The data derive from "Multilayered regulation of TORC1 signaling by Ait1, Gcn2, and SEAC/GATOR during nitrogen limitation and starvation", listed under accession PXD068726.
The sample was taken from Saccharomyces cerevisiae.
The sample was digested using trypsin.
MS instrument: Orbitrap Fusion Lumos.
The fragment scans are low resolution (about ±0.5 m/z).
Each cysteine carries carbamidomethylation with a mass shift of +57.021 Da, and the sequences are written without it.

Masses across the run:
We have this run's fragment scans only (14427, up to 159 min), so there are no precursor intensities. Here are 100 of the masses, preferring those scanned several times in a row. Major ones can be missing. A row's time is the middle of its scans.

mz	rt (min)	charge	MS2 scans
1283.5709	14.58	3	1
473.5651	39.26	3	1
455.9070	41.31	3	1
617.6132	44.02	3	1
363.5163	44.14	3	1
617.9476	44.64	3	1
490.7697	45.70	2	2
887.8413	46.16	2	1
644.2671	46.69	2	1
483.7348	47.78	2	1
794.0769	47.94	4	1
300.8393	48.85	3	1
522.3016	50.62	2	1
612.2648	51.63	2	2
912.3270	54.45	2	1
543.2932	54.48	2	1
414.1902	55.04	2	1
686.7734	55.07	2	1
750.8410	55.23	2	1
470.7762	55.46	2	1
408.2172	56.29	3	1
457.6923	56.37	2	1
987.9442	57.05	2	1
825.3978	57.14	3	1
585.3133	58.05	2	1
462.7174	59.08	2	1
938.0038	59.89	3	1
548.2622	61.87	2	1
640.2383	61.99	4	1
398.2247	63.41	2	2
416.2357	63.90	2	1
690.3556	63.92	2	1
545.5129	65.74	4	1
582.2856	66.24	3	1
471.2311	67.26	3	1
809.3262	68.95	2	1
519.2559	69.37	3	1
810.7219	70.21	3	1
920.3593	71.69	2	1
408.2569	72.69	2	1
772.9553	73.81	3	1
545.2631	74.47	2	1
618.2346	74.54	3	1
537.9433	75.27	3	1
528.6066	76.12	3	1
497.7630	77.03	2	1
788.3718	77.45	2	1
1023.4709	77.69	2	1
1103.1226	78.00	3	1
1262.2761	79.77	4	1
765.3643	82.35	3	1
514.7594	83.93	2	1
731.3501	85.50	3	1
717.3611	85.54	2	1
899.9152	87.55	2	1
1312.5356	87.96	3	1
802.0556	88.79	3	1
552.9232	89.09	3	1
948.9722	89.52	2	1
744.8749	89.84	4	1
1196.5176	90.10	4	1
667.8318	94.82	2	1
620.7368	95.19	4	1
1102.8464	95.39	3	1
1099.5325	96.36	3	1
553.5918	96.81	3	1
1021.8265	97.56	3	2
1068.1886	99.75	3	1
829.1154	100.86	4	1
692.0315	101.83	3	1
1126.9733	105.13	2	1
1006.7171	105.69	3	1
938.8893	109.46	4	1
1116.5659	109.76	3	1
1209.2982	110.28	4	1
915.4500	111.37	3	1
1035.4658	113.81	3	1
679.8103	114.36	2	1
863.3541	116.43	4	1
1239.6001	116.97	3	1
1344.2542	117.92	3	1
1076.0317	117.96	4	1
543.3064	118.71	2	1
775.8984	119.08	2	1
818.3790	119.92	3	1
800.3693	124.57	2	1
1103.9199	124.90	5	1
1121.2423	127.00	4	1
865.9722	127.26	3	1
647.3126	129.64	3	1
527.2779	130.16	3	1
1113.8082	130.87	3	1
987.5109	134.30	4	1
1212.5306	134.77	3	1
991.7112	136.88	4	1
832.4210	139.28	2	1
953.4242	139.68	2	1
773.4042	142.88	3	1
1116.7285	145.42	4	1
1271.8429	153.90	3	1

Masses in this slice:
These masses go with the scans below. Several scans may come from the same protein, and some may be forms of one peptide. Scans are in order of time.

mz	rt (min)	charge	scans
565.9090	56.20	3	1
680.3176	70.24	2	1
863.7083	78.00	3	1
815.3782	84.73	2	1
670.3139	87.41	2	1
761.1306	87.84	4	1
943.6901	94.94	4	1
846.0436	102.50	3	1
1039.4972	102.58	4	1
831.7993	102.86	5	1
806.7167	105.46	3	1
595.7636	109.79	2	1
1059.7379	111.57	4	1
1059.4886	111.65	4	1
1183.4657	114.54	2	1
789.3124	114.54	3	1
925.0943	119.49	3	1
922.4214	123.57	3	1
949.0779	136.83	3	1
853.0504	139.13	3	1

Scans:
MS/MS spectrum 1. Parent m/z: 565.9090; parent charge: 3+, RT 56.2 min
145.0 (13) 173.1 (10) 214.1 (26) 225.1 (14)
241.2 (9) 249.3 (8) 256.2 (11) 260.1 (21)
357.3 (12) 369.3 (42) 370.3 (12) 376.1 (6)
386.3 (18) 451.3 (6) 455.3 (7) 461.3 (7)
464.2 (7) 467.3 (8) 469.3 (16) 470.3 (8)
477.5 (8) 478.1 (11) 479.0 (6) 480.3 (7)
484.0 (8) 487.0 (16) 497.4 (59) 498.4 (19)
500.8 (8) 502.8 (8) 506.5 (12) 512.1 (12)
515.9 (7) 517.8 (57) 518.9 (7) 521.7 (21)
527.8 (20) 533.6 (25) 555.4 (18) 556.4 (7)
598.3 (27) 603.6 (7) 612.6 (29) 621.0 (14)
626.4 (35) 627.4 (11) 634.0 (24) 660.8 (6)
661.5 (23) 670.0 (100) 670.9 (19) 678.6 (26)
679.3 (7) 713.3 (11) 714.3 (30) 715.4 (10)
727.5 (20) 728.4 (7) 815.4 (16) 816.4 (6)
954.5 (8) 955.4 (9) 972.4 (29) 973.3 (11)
Likeliest peptide: RVLQEPDRDNDDS(+79.97)G
ID confidence: very strong
Protein: Pre-mRNA-splicing factor NTC20 (NTC20, P38302)
Interpreted peaks: b2 = 256.2, b3 = 369.3, b4 = 497.4, b4^2+ = 249.3, b5 = 626.4, b9^2+ = 555.4, b10^2+ = 612.6, b11^2+ = 670.0, b12^2+ = 727.5, y2-98 = 145.0, y2-18 = 225.1, y3-98 = 260.1, y9-98 = 972.4, b4-17 = 480.3, b11-18^2+ = 660.8, y8^2+ or y9-98^2+ = 487.0, precursor-98^3+ = 533.6, b3 isotope = 370.3, b4 isotope = 498.4, b5 isotope = 627.4

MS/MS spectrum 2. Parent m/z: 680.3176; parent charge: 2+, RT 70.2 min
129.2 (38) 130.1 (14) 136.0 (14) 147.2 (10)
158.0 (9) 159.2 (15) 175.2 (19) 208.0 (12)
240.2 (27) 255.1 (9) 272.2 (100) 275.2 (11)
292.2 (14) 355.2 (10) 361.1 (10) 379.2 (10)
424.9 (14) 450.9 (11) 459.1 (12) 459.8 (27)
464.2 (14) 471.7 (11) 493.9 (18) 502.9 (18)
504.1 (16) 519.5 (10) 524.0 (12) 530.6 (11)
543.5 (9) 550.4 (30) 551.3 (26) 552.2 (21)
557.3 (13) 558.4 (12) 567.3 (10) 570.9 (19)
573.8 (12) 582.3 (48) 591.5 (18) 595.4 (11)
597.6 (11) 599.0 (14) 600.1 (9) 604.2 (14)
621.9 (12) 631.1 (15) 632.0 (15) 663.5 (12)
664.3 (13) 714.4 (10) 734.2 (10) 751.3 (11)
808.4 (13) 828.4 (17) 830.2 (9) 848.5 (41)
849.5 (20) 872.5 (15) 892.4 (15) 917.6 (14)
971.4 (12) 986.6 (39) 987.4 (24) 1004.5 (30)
Likeliest peptide: ASVSS(+79.97)PSISTTSR
ID confidence: very strong
Protein: Serine/threonine-protein kinase PKH1 (PKH1, Q03407)
Interpreted peaks: y1 = 175.2, y4 = 464.2, y6 = 664.3, y7 = 751.3, y8 = 848.5, y8^2+ = 424.9, b2 = 159.2, y9-98 = 917.6, y10-98 = 1004.5, b3-18 = 240.2, y8 isotope = 849.5

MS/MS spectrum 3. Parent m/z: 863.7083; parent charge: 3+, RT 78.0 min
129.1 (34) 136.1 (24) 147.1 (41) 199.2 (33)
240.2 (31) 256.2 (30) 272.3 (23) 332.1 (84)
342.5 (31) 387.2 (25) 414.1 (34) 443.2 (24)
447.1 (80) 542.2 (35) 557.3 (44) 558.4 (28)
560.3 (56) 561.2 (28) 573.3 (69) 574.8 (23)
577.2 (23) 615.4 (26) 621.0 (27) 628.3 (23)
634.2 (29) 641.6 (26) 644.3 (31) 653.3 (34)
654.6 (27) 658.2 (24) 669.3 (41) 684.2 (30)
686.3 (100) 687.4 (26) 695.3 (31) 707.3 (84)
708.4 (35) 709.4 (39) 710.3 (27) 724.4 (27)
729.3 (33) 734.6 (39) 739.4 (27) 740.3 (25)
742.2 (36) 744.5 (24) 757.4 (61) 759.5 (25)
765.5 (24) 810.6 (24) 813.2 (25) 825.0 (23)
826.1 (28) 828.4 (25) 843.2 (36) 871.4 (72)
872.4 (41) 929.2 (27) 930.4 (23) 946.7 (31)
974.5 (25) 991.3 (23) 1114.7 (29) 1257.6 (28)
Likeliest peptide: RGQTNEANS(+79.97)DSDNEQGVFLDGQK
ID confidence: moderate
Alternative assignments: RGQTNEANSDS(+79.97)DNEQGVFLDGQK [very weak]
Localization is not certain.
Protein: Putative lipase YDR444W (YDR444W, Q04093)
Interpreted peaks for the first candidate: y1 = 147.1, y3 = 332.1, y4 = 447.1, y5 = 560.3, y6 = 707.3, b4 = 443.2, b5 = 557.3, b6 = 686.3, b7 = 757.4, b8 = 871.4, b10^2+ = 577.2, b11^2+ = 621.0, y9-17 = 974.5, b7-18 = 739.4, b16-98^2+ = 843.2, a1 = 129.1, b12-18^2+ or b6-17 = 669.3, y5 isotope = 561.2, b6 isotope = 687.4, y6 isotope = 708.4, b8 isotope = 872.4

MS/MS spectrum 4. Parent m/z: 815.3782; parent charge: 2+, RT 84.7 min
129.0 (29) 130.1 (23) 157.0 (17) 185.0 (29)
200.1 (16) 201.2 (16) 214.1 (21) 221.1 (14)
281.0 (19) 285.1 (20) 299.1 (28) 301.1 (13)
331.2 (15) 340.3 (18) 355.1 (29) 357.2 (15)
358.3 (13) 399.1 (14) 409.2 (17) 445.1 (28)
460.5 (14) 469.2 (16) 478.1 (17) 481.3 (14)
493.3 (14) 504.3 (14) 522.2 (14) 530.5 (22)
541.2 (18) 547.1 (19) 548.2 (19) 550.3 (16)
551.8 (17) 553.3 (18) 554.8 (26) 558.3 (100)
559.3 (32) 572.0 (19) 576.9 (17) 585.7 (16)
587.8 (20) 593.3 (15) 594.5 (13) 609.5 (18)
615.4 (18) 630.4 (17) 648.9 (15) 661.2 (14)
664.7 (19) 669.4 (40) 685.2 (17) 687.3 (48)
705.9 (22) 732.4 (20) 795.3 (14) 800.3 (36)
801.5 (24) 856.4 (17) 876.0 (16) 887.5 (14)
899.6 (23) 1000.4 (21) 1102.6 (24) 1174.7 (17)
Likeliest peptide: SGS(+79.97)SGSSTVIEPSNIK
ID confidence: weak
Alternative assignments: SGSS(+79.97)GSSTVIEPSNIK [very weak]; S(+79.97)GSSGSSTVIEPSNIK [very weak]
Localization is not certain.
Protein: GTP-binding protein YPT11 (YPT11, P48559)
Interpreted peaks for the first candidate: y5 = 558.3, y6 = 687.3, y7 = 800.3, y8 = 899.6, y9 = 1000.4, y11 = 1174.7, y11^2+ = 587.8, b4 = 399.1, y1-18 = 129.0, y3-17 = 357.2, y5-17 = 541.2, y6-18 = 669.4, b3-98 = 214.1, b4-98 = 301.1, b6-98 = 445.1, b9-98 = 732.4, y5 isotope = 559.3, y7 isotope = 801.5

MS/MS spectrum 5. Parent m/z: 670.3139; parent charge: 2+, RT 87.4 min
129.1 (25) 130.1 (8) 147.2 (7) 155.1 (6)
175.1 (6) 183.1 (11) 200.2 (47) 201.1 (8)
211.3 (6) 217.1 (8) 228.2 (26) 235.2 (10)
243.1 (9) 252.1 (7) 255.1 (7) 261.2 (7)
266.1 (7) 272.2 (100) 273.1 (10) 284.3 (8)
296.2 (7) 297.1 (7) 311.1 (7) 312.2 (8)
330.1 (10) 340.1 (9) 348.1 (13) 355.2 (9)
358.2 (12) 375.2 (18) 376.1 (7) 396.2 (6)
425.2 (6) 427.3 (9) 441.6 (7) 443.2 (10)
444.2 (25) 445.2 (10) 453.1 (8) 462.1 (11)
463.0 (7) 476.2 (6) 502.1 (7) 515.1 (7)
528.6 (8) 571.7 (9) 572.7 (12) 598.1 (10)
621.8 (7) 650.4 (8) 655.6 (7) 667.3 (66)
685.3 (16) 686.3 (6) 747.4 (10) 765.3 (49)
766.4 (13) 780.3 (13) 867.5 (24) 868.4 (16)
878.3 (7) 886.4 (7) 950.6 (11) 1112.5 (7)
Likeliest peptide: NLM(+15.99)SLPTNT(+79.97)PR
ID confidence: strong
Protein: Vacuolar basic amino acid transporter VSB1 (VSB1, P53273)
Interpreted peaks: y1 = 175.1, y2 = 272.2, y3 = 453.1, y6 = 765.3, y7 = 878.3, y9 = 1112.5, b2 = 228.2, b3 = 375.2, b4 = 462.1, y2-17 = 255.1, y3-98 = 355.2, y5-18 = 650.4, y6-98 = 667.3, y6-18 = 747.4, y7-98 = 780.3, y8-98 = 867.5, b3-17 = 358.2, b4-18 = 444.2, a2 = 200.2, y6 isotope = 766.4, y8-98 isotope = 868.4

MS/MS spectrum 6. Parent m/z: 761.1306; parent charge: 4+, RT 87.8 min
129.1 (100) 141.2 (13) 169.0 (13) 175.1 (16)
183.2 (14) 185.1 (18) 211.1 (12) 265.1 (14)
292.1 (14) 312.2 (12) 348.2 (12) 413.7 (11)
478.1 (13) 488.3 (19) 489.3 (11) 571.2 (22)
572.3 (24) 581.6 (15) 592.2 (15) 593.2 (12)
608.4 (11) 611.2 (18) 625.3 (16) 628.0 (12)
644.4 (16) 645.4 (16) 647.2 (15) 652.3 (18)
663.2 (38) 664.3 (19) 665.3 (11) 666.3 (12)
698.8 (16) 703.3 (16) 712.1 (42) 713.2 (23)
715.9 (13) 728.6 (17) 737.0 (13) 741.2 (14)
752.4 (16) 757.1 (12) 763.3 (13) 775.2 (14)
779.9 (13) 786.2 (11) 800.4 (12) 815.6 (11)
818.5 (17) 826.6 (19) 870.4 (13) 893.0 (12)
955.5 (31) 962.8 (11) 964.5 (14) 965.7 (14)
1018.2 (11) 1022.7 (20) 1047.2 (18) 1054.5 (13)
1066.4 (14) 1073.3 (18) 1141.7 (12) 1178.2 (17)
Likeliest peptide: EYKPAPLTLAETHSPNAS(+79.97)VENSHTIVR
ID confidence: moderate
Alternative assignments: EYKPAPLTLAETHS(+79.97)PNASVENSHTIVR [very weak]
Localization is not certain.
Protein: Protein SST2 (SST2, P11972)
Interpreted peaks for the first candidate: y1 = 175.1, y4 = 488.3, y5 = 625.3, y7^2+ = 413.7, y8 = 955.5, y9 = 1054.5, y10^2+ = 611.2, y13^2+ = 752.4, b3^2+ = 211.1, b18^3+ = 663.2, y15-98^2+ = 815.6, y19-98^2+ = 1022.7, y20-98^2+ = 1073.3, a2 = 265.1, b15^2+ or y22^3+ = 818.5

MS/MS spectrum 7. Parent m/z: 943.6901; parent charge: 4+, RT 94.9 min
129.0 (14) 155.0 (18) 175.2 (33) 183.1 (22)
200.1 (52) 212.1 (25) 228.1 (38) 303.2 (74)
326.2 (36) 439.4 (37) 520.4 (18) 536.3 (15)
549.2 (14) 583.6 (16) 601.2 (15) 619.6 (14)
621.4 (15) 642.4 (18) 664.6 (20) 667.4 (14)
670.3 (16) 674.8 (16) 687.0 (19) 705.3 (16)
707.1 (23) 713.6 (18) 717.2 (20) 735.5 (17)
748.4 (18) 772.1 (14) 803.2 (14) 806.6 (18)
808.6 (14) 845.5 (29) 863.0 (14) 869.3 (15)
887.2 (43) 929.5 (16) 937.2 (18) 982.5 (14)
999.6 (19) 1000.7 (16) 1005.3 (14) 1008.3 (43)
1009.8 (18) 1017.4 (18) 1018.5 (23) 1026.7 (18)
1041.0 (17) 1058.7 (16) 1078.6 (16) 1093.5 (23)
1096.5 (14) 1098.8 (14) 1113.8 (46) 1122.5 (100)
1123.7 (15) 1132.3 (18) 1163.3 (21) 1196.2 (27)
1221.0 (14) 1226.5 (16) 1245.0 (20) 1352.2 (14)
Likeliest peptide: NLPNNISTTGGNTFGGLNETENTSPNPARSS(+79.97)MDKR
ID confidence: weak
Alternative assignments: NLPNNISTTGGNTFGGLNETENTSPNPARS(+79.97)SMDKR [very weak]; NLPNNISTTGGNTFGGLNETENTS(+79.97)PNPARSSMDKR [very weak]
Localization is not certain.
Protein: Endosomal/prevacuolar sodium/hydrogen exchanger (NHX1, Q04121)
Interpreted peaks for the first candidate: y1 = 175.2, y2 = 303.2, y4 = 549.2, y6 = 803.2, y12^2+ = 713.6, y19^2+ = 1113.8, y22^2+ = 1245.0, y24^2+ = 1352.2, b2 = 228.1, b4 = 439.4, b18^2+ = 887.2, y6-98 = 705.3, y12-98^2+ = 664.6, y14-98^2+ = 772.1, b5-17 = 536.3, b7-18 = 735.5, a2 = 200.1

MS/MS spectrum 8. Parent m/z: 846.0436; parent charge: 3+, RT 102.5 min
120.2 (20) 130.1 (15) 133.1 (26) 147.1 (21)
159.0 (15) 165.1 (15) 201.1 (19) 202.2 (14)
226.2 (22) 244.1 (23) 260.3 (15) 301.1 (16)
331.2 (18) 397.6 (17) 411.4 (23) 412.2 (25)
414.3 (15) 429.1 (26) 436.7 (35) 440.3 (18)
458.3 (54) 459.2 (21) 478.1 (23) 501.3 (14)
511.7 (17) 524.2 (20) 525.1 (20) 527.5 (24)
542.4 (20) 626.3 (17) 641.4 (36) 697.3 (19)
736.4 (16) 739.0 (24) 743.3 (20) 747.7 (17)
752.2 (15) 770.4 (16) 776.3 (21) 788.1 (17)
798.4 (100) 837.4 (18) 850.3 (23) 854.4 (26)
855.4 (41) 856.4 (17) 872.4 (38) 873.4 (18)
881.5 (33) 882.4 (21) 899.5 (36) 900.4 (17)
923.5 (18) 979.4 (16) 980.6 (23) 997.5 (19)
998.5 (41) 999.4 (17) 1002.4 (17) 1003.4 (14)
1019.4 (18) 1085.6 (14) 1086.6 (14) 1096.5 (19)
Likeliest peptide: QTAQLSNEFCSSSVEENS(+79.97)PTIK
ID confidence: very strong
Protein: Vacuolar basic amino acid transporter VSB1 (VSB1, P53273)
Interpreted peaks: y1 = 147.1, y2 = 260.3, y4 = 458.3, y8 = 997.5, y9 = 1096.5, b3 = 301.1, b4 = 429.1, b5 = 542.4, b7 = 743.3, b8 = 872.4, b8^2+ = 436.7, b9 = 1019.4, b16^2+ = 899.5, y6-98 = 641.4, y7-18 = 850.3, y8-18 = 979.4, b5-18 = 524.2, b8-18 = 854.4, b8-17 = 855.4, b9-17 = 1002.4, y7-98 or b14^2+ = 770.4, y4 isotope = 459.2, b8-17 isotope = 856.4, b8 isotope = 873.4

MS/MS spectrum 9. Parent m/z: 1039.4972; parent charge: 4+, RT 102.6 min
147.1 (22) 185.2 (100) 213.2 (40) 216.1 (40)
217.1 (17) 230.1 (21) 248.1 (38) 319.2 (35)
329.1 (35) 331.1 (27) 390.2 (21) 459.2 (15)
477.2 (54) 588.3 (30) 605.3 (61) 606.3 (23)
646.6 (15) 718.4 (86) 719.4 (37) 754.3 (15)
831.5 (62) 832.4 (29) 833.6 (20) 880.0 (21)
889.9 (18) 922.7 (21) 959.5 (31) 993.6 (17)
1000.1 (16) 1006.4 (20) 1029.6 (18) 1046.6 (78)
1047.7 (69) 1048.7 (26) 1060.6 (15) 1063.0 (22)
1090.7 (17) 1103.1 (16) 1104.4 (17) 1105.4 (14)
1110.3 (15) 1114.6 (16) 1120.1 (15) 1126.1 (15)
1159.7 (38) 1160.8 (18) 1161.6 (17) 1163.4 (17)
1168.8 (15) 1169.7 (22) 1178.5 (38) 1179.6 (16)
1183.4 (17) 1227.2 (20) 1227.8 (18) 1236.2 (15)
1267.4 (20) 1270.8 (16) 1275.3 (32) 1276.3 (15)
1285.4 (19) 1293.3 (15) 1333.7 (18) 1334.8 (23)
Likeliest peptide: VISQDTQPHQQKS(+79.97)PSHDNEAGSVDNSEISQLLQSAATK
ID confidence: weak
Alternative assignments: VISQDTQPHQQKSPSHDNEAGS(+79.97)VDNSEISQLLQSAATK [very weak]; VIS(+79.97)QDTQPHQQKSPSHDNEAGSVDNSEISQLLQSAATK [very weak]; VISQDTQPHQQKSPSHDNEAGSVDNS(+79.97)EISQLLQSAATK [very weak]
Localization is not certain.
Protein: DNA-binding protein REB1 (REB1, P21538), if the peptide is right
Interpreted peaks for the first candidate: y1 = 147.1, y2 = 248.1, y3 = 319.2, y4 = 390.2, y5 = 477.2, y6 = 605.3, y7 = 718.4, y8 = 831.5, y9 = 959.5, y10 = 1046.6, y11 = 1159.7, y26^3+ = 922.7, b2 = 213.2, b9 = 1006.4, b21^2+ = 1183.4, b24^2+ = 1333.7, y2-18 = 230.1, y6-17 = 588.3, b7-18 = 754.3, a2 = 185.2, y6 isotope = 606.3, y7 isotope = 719.4, y8 isotope = 832.4, y11 isotope = 1160.8

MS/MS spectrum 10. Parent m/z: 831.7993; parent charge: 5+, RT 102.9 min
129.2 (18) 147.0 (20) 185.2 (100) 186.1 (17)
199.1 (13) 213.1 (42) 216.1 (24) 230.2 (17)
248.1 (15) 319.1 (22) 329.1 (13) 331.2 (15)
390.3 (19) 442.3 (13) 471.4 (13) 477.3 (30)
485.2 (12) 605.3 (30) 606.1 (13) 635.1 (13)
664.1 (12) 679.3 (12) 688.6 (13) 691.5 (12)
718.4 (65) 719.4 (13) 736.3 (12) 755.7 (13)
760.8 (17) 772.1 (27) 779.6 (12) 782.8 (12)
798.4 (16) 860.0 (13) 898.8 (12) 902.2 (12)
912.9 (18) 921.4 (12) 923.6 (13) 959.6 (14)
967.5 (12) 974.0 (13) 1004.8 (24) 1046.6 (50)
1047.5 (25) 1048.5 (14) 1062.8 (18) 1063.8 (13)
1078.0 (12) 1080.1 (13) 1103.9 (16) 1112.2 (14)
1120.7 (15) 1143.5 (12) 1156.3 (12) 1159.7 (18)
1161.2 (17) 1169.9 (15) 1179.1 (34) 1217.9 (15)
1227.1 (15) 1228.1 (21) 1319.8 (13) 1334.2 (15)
Likeliest peptide: VISQDTQPHQQKSPSHDNEAGSVDNS(+79.97)EISQLLQSAATK
ID confidence: weak
Alternative assignments: VISQDTQPHQQKS(+79.97)PSHDNEAGSVDNSEISQLLQSAATK [very weak]; VISQDTQPHQQKSPSHDNEAGS(+79.97)VDNSEISQLLQSAATK [very weak]; VISQDTQPHQQKSPS(+79.97)HDNEAGSVDNSEISQLLQSAATK [very weak]
Localization is not certain.
Protein: DNA-binding protein REB1 (REB1, P21538)
Interpreted peaks for the first candidate: y1 = 147.0, y2 = 248.1, y3 = 319.1, y4 = 390.3, y5 = 477.3, y6 = 605.3, y7 = 718.4, y9 = 959.6, y10 = 1046.6, y11 = 1159.7, y22^2+ = 1179.1, b2 = 213.1, b21^2+ = 1143.5, y13-98^2+ = 679.3, y26-98^2+ = 1334.2, a2 = 185.2, b23-18^2+ or b33^3+ = 1227.1, y6 isotope = 606.1, y7 isotope = 719.4, y10 isotope = 1047.5

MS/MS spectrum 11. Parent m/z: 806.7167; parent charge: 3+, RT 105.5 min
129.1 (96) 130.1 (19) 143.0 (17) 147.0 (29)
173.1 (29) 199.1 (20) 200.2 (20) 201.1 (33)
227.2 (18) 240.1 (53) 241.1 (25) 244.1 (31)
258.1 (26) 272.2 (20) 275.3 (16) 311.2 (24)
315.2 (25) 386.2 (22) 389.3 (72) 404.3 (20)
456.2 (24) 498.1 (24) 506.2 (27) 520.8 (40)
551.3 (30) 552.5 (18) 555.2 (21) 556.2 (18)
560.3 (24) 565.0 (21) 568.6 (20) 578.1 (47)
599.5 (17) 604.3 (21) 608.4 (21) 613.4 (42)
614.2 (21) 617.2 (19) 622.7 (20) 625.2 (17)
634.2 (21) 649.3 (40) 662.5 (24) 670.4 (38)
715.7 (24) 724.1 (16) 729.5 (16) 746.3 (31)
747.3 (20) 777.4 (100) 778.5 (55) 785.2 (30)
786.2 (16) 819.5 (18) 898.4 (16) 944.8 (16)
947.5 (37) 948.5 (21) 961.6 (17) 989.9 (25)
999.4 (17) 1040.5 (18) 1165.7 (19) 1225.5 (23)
Likeliest peptide: REAVVDDGS(+79.97)ENAFGIPEFTRK isolated at M+1
ID confidence: very strong
Protein: SAGA complex/transcription factor TFIID complex subunit TAF10 (TAF10, Q12030)
Interpreted peaks: y1 = 147.0, y3 = 404.3, y4 = 551.3, y6 = 777.4, y8 = 947.5, y10 = 1165.7, b4 = 456.2, b5 = 555.2, b6 = 670.4, b7 = 785.2, b12^2+ = 662.5, y3-18 = 386.2, b10-98 = 1040.5, b10-98^2+ = 520.8, b11-98^2+ = 578.1, b12-98 = 1225.5, b12-98^2+ = 613.4, a2 = 258.1, a1 or y1-18 = 129.1, y10^3+ or y6^2+ = 389.3, y6 isotope = 778.5, b7 isotope = 786.2, y8 isotope = 948.5

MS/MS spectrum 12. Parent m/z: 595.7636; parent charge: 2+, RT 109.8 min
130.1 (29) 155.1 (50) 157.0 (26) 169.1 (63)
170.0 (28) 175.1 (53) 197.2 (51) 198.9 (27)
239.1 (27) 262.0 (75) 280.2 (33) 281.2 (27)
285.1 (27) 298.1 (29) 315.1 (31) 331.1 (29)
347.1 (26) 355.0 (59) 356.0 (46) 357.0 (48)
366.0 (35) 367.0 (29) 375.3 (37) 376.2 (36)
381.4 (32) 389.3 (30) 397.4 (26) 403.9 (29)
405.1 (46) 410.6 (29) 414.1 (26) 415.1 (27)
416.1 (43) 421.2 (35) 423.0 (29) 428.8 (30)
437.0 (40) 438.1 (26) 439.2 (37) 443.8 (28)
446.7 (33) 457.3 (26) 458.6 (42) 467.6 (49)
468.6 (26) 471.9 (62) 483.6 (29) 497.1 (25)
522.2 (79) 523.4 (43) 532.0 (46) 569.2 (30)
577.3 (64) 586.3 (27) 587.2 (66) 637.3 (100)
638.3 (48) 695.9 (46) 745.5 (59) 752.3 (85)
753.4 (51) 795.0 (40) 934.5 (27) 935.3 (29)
Likeliest peptide: AS(+79.97)SLDDFISR
ID confidence: weak
Alternative assignments: ASS(+79.97)LDDFISR [weak]
Localization is not certain.
Protein: SMY2 homolog 2 (SYH1, Q02875)
Interpreted peaks for the first candidate: y1 = 175.1, y2 = 262.0, y3 = 375.3, y4 = 522.2, y5 = 637.3, y6 = 752.3, b2 = 239.1, b4 = 439.2, y8-18 = 934.5, a3 = 298.1, y5 isotope = 638.3, y6 isotope = 753.4

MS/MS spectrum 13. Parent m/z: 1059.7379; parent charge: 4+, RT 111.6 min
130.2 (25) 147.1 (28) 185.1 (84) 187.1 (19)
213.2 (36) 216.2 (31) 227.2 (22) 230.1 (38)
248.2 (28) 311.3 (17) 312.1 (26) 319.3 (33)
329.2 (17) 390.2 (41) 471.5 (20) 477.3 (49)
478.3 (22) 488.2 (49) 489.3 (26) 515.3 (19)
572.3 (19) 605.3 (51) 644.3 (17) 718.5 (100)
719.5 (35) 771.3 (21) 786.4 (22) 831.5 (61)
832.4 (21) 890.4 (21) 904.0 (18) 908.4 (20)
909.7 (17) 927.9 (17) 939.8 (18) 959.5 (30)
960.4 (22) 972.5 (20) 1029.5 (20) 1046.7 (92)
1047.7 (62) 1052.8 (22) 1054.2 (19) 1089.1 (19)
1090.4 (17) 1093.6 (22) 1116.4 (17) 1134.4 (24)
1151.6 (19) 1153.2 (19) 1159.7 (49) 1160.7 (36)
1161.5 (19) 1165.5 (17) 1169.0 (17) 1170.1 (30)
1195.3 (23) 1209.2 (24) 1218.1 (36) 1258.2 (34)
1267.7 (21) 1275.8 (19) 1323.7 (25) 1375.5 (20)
Likeliest peptide: VISQDTQPHQQKS(+79.97)PSHDNEAGS(+79.97)VDNSEISQLLQSAATK isolated at M+1
ID confidence: very weak
Alternative assignments: VISQDTQPHQQKS(+79.97)PS(+79.97)HDNEAGSVDNSEISQLLQSAATK isolated at M+1 [very weak]; VISQDTQPHQQKS(+79.97)PSHDNEAGSVDNS(+79.97)EISQLLQSAATK isolated at M+1 [very weak]; VISQDTQPHQQKSPS(+79.97)HDNEAGS(+79.97)VDNSEISQLLQSAATK isolated at M+1 [very weak]
Localization is not certain.
Protein: DNA-binding protein REB1 (REB1, P21538), if the peptide is right
Interpreted peaks for the first candidate: y1 = 147.1, y2 = 248.2, y3 = 319.3, y4 = 390.2, y5 = 477.3, y6 = 605.3, y7 = 718.5, y8 = 831.5, y9 = 959.5, y10 = 1046.7, y11 = 1159.7, b2 = 213.2, b6 = 644.3, y1-17 = 130.2, y10-17 = 1029.5, a2 = 185.1, a5 = 515.3, y7 isotope = 719.5, y8 isotope = 832.4, y9 isotope = 960.4, y10 isotope = 1047.7, y11 isotope = 1160.7

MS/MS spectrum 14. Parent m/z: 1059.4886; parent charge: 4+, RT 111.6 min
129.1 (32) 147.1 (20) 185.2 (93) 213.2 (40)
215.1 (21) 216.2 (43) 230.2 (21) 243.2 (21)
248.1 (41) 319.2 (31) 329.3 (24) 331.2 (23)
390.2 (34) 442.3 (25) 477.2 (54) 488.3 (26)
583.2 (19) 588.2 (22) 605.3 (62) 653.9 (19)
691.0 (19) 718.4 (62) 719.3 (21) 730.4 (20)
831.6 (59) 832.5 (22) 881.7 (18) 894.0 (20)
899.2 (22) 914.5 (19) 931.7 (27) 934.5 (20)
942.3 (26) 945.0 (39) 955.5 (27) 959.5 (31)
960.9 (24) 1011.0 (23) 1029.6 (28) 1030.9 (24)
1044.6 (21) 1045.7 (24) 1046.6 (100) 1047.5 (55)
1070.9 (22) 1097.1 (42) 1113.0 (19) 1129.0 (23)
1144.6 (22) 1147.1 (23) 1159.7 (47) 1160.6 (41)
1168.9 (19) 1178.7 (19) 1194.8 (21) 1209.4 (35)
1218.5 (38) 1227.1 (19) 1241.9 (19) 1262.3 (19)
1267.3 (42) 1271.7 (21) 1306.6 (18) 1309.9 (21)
Likeliest peptide: VISQDTQPHQQKS(+79.97)PS(+79.97)HDNEAGSVDNSEISQLLQSAATK
ID confidence: very weak
Alternative assignments: VISQDTQPHQQKS(+79.97)PSHDNEAGS(+79.97)VDNSEISQLLQSAATK [very weak]; VISQDTQPHQQKS(+79.97)PSHDNEAGSVDNS(+79.97)EISQLLQSAATK [very weak]
Localization is not certain.
Protein: DNA-binding protein REB1 (REB1, P21538), if the peptide is right
Interpreted peaks for the first candidate: y1 = 147.1, y2 = 248.1, y3 = 319.2, y4 = 390.2, y5 = 477.2, y6 = 605.3, y7 = 718.4, y8 = 831.6, y9 = 959.5, y10 = 1046.6, y11 = 1159.7, b2 = 213.2, b20^2+ = 1194.8, y1-18 = 129.1, y2-18 = 230.2, y6-17 = 588.2, y10-17 = 1029.6, y12-17 = 1271.7, b13-98^2+ = 730.4, b18-98^2+ = 1045.7, b23-98^2+ = 1267.3, a2 = 185.2, y7 isotope = 719.3, y8 isotope = 832.5, y10 isotope = 1047.5, y11 isotope = 1160.6

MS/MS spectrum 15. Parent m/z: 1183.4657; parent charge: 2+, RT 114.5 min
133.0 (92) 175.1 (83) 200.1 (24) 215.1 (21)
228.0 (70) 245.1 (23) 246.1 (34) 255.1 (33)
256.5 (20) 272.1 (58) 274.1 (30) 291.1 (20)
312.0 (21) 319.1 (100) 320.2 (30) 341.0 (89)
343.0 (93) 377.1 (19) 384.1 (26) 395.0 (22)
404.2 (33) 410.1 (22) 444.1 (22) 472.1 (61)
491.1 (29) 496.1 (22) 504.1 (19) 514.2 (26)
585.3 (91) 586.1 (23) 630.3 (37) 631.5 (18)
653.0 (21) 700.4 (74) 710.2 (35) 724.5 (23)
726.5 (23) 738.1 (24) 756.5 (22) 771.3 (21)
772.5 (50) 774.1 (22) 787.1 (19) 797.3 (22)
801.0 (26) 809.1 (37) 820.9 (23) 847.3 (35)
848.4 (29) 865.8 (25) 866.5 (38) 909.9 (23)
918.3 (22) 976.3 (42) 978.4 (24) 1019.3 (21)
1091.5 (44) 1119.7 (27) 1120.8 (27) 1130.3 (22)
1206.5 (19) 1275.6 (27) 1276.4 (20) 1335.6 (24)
Likeliest peptide: TGCIS(+79.97)EEDTSDDEFDIEAPR
ID confidence: moderate
Alternative assignments: TGCISEEDTS(+79.97)DDEFDIEAPR [very weak]; TGCISEEDT(+79.97)SDDEFDIEAPR [very weak]
Localization is not certain.
Protein: Endosomal/prevacuolar sodium/hydrogen exchanger (NHX1, Q04121)
Interpreted peaks for the first candidate: y1 = 175.1, y2 = 272.1, y3 = 343.0, y4 = 472.1, y5 = 585.3, y6 = 700.4, y7 = 847.3, y8 = 976.3, y9 = 1091.5, y10 = 1206.5, b3 = 319.1, b6-98 = 630.3, b6-18 = 710.2, a3 = 291.1, a4 = 404.2, b6-98 isotope = 631.5

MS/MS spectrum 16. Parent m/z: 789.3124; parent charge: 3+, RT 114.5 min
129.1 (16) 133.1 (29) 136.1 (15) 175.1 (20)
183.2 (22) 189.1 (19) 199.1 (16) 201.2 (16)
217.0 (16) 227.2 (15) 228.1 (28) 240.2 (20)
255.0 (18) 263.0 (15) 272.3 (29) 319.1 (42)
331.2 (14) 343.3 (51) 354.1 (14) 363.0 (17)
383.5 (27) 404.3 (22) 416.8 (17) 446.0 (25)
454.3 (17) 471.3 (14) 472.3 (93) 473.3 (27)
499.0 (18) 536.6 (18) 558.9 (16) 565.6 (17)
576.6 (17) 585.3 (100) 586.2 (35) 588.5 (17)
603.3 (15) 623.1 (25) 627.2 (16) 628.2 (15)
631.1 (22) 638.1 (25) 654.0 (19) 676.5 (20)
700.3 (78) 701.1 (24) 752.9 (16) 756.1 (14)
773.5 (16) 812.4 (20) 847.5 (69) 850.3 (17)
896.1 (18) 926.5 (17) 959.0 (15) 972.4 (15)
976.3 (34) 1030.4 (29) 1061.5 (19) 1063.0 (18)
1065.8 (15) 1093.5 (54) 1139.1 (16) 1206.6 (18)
Likeliest peptide: TGCIS(+79.97)EEDTSDDEFDIEAPR
ID confidence: weak
Alternative assignments: TGCISEEDTS(+79.97)DDEFDIEAPR [very weak]; TGCISEEDT(+79.97)SDDEFDIEAPR [very weak]
Localization is not certain.
Protein: Endosomal/prevacuolar sodium/hydrogen exchanger (NHX1, Q04121)
Interpreted peaks for the first candidate: y1 = 175.1, y2 = 272.3, y3 = 343.3, y4 = 472.3, y5 = 585.3, y6 = 700.3, y7 = 847.5, y8 = 976.3, y10 = 1206.6, b3 = 319.1, b8 = 972.4, y4-18 = 454.3, y16-18^2+ = 959.0, y4 isotope = 473.3, y5 isotope = 586.2, y6 isotope = 701.1

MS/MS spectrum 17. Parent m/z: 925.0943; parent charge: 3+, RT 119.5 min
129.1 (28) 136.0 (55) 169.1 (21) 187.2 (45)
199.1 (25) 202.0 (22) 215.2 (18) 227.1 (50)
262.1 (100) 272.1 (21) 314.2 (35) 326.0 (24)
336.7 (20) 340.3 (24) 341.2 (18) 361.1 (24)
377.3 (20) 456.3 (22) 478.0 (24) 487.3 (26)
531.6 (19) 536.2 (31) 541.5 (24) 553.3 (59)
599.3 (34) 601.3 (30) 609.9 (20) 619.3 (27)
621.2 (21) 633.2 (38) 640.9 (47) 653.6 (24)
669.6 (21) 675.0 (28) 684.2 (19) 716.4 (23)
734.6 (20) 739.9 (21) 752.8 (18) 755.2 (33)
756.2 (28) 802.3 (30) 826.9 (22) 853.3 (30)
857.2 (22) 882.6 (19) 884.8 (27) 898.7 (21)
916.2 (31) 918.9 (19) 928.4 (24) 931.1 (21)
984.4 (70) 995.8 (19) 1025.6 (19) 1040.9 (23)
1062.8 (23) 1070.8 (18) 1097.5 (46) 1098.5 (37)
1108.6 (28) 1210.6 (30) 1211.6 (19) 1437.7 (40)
Likeliest peptide: SKSFVGTAEYVS(+79.97)PELLNDNYTDSR isolated at M+1
ID confidence: weak
Alternative assignments: SKS(+79.97)FVGTAEYVSPELLNDNYTDSR isolated at M+1 [very weak]; S(+79.97)KSFVGTAEYVSPELLNDNYTDSR isolated at M+1 [very weak]
Localization is not certain.
Protein: Serine/threonine-protein kinase PKH1 (PKH1, Q03407), if the peptide is right
Interpreted peaks for the first candidate: y2 = 262.1, y3 = 377.3, y6 = 755.2, y8 = 984.4, y9 = 1097.5, y10 = 1210.6, y13^2+ = 802.3, b10^2+ = 536.2, y7-17 = 853.3, b2-17 = 199.1, precursor-18^3+ = 918.9, imm. Y = 136.0, y9 isotope = 1098.5, y10 isotope = 1211.6

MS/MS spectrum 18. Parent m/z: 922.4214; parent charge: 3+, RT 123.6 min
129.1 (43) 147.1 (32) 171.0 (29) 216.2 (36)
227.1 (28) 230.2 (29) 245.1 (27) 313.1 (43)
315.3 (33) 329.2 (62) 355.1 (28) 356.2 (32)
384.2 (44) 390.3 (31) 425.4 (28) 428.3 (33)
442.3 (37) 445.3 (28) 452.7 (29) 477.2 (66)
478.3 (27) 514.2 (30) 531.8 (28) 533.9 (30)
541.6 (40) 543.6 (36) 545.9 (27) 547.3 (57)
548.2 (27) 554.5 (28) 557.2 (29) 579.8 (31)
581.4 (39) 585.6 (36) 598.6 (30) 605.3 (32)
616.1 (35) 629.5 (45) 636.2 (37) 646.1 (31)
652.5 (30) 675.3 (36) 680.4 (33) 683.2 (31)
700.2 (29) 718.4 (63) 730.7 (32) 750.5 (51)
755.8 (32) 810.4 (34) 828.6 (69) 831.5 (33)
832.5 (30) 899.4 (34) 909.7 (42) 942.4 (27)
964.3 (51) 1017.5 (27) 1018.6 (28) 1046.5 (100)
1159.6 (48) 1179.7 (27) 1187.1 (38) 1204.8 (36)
Likeliest peptide: S(+79.97)PSHDNEAGSVDNSEISQLLQSAATK
ID confidence: moderate
Alternative assignments: SPS(+79.97)HDNEAGSVDNSEISQLLQSAATK [very weak]; SPSHDNEAGS(+79.97)VDNSEISQLLQSAATK [very weak]
Localization is not certain.
Protein: DNA-binding protein REB1 (REB1, P21538)
Interpreted peaks for the first candidate: y1 = 147.1, y4 = 390.3, y5 = 477.2, y6 = 605.3, y7 = 718.4, y8 = 831.5, y10 = 1046.5, y11 = 1159.6, b4^2+ = 245.1, b10^2+ = 531.8, b11^2+ = 581.4, y1-18 = 129.1, y9-17 = 942.4, b10-98 = 964.3, b22-18^2+ = 1179.7, y2-18 or y5-18^2+ = 230.2, y5 isotope = 478.3

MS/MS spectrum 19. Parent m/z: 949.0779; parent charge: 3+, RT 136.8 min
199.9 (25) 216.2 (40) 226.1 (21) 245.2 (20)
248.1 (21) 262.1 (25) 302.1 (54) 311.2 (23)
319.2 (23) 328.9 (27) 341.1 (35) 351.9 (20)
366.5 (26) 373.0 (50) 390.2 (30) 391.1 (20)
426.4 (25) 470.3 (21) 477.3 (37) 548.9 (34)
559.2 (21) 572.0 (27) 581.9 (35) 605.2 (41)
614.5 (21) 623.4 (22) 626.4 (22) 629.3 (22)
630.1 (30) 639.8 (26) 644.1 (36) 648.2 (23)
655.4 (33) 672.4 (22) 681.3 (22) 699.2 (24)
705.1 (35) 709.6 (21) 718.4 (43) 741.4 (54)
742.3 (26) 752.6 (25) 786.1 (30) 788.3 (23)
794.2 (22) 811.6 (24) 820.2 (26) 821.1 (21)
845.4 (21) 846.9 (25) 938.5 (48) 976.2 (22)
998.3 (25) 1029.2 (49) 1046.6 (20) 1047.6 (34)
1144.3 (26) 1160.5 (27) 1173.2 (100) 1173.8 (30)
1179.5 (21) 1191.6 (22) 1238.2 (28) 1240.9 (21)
Likeliest peptide: S(+79.97)PSHDNEAGS(+79.97)VDNSEISQLLQSAATK
ID confidence: very weak
Alternative assignments: S(+79.97)PSHDNEAGSVDNS(+79.97)EISQLLQSAATK [very weak]; S(+79.97)PS(+79.97)HDNEAGSVDNSEISQLLQSAATK [very weak]; S(+79.97)PSHDNEAGSVDNSEIS(+79.97)QLLQSAATK [very weak]
Localization is not certain.
Protein: DNA-binding protein REB1 (REB1, P21538)
Interpreted peaks for the first candidate: y2 = 248.1, y3 = 319.2, y4 = 390.2, y5 = 477.3, y6 = 605.2, y7 = 718.4, y10 = 1046.6, b3 = 351.9, b4^2+ = 245.2, b8-98 = 820.2, b22-98^2+ or y22^2+ = 1179.5

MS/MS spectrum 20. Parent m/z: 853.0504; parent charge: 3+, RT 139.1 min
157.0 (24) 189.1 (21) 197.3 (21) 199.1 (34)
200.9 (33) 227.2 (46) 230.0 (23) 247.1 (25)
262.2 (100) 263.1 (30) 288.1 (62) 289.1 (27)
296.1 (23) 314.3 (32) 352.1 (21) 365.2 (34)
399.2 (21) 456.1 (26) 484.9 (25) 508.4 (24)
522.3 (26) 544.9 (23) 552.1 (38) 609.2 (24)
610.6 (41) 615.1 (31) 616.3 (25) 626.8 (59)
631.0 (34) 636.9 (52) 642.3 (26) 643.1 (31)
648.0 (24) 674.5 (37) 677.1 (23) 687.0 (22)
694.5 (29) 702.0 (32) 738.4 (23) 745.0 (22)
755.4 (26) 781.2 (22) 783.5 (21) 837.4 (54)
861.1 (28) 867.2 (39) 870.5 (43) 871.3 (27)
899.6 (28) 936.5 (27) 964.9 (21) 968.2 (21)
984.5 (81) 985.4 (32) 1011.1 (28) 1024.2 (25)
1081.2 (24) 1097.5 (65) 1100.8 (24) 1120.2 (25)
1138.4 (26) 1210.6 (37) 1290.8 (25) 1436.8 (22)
Likeliest peptide: S(+79.97)FVGTAEYVSPELLNDNYTDSR
ID confidence: weak
Alternative assignments: SFVGTAEYVS(+79.97)PELLNDNYTDSR [very weak]; SFVGT(+79.97)AEYVSPELLNDNYTDSR [very weak]
Localization is not certain.
Protein: Serine/threonine-protein kinase PKH1 (PKH1, Q03407)
Interpreted peaks for the first candidate: y2 = 262.2, y3^2+ = 189.1, y6 = 755.4, y7 = 870.5, y8 = 984.5, y9 = 1097.5, y10 = 1210.6, y12 = 1436.8, b12^2+ = 674.5, b8-98 = 837.4, b9-98 = 936.5, y6-17 or b14-98^2+ = 738.4, y8 isotope = 985.4

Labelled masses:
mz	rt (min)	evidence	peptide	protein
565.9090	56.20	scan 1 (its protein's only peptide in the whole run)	RVLQEPDRDNDDS(+79.97)G	NTC20 (rests on one peptide)
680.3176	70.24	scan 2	ASVSS(+79.97)PSISTTSR	PKH1
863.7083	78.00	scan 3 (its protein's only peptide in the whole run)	RGQTNEANS(+79.97)DSDNEQGVFLDGQK (site uncertain)	YDR444W (rests on one peptide)
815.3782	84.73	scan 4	SGS(+79.97)SGSSTVIEPSNIK (site uncertain)	YPT11
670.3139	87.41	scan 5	NLM(+15.99)SLPTNT(+79.97)PR	VSB1
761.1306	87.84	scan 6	EYKPAPLTLAETHSPNAS(+79.97)VENSHTIVR (site uncertain)	SST2
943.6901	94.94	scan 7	NLPNNISTTGGNTFGGLNETENTSPNPARSS(+79.97)MDKR (site uncertain)	NHX1
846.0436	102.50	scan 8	QTAQLSNEFCSSSVEENS(+79.97)PTIK	VSB1
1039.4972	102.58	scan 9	VISQDTQPHQQKS(+79.97)PSHDNEAGSVDNSEISQLLQSAATK (only a guess)	REB1, if the peptide is right
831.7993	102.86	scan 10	VISQDTQPHQQKSPSHDNEAGSVDNS(+79.97)EISQLLQSAATK (site uncertain)	REB1
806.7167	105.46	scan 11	REAVVDDGS(+79.97)ENAFGIPEFTRK isolated at M+1	TAF10
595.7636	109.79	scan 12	AS(+79.97)SLDDFISR (site uncertain)	SYH1
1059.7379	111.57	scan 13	VISQDTQPHQQKS(+79.97)PSHDNEAGS(+79.97)VDNSEISQLLQSAATK isolated at M+1 (only a guess)	REB1, if the peptide is right
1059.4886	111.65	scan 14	VISQDTQPHQQKS(+79.97)PS(+79.97)HDNEAGSVDNSEISQLLQSAATK (only a guess)	REB1, if the peptide is right
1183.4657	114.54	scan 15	TGCIS(+79.97)EEDTSDDEFDIEAPR (site uncertain)	NHX1
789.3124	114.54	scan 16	TGCIS(+79.97)EEDTSDDEFDIEAPR (site uncertain)	NHX1
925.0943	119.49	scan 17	SKSFVGTAEYVS(+79.97)PELLNDNYTDSR isolated at M+1 (uncertain)	PKH1, if the peptide is right
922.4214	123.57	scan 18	S(+79.97)PSHDNEAGSVDNSEISQLLQSAATK (site uncertain)	REB1
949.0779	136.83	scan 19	S(+79.97)PSHDNEAGS(+79.97)VDNSEISQLLQSAATK (site uncertain)	REB1
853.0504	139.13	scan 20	S(+79.97)FVGTAEYVSPELLNDNYTDSR (site uncertain)	PKH1

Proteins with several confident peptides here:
- Scans 2 and 20: 2 peptides of Serine/threonine-protein kinase PKH1 (PKH1, Q03407). These scans cover residues 296-317 and 510-522 of its 766 residues. Scan 17 may belong here too.
- Scans 5 and 8: 2 peptides of Vacuolar basic amino acid transporter VSB1 (VSB1, P53273). These scans cover residues 90-111 and 839-849 of its 1036 residues.
- Scans 7, 15 and 16: 2 peptides of Endosomal/prevacuolar sodium/hydrogen exchanger (NHX1, Q04121). These scans cover residues 490-509 and 546-580 of its 633 residues.
- Scans 10, 18 and 19: 2 peptides of DNA-binding protein REB1 (REB1, P21538). These scans cover residues 343-380 of its 810 residues. Scans 9, 13 and 14 may belong here too.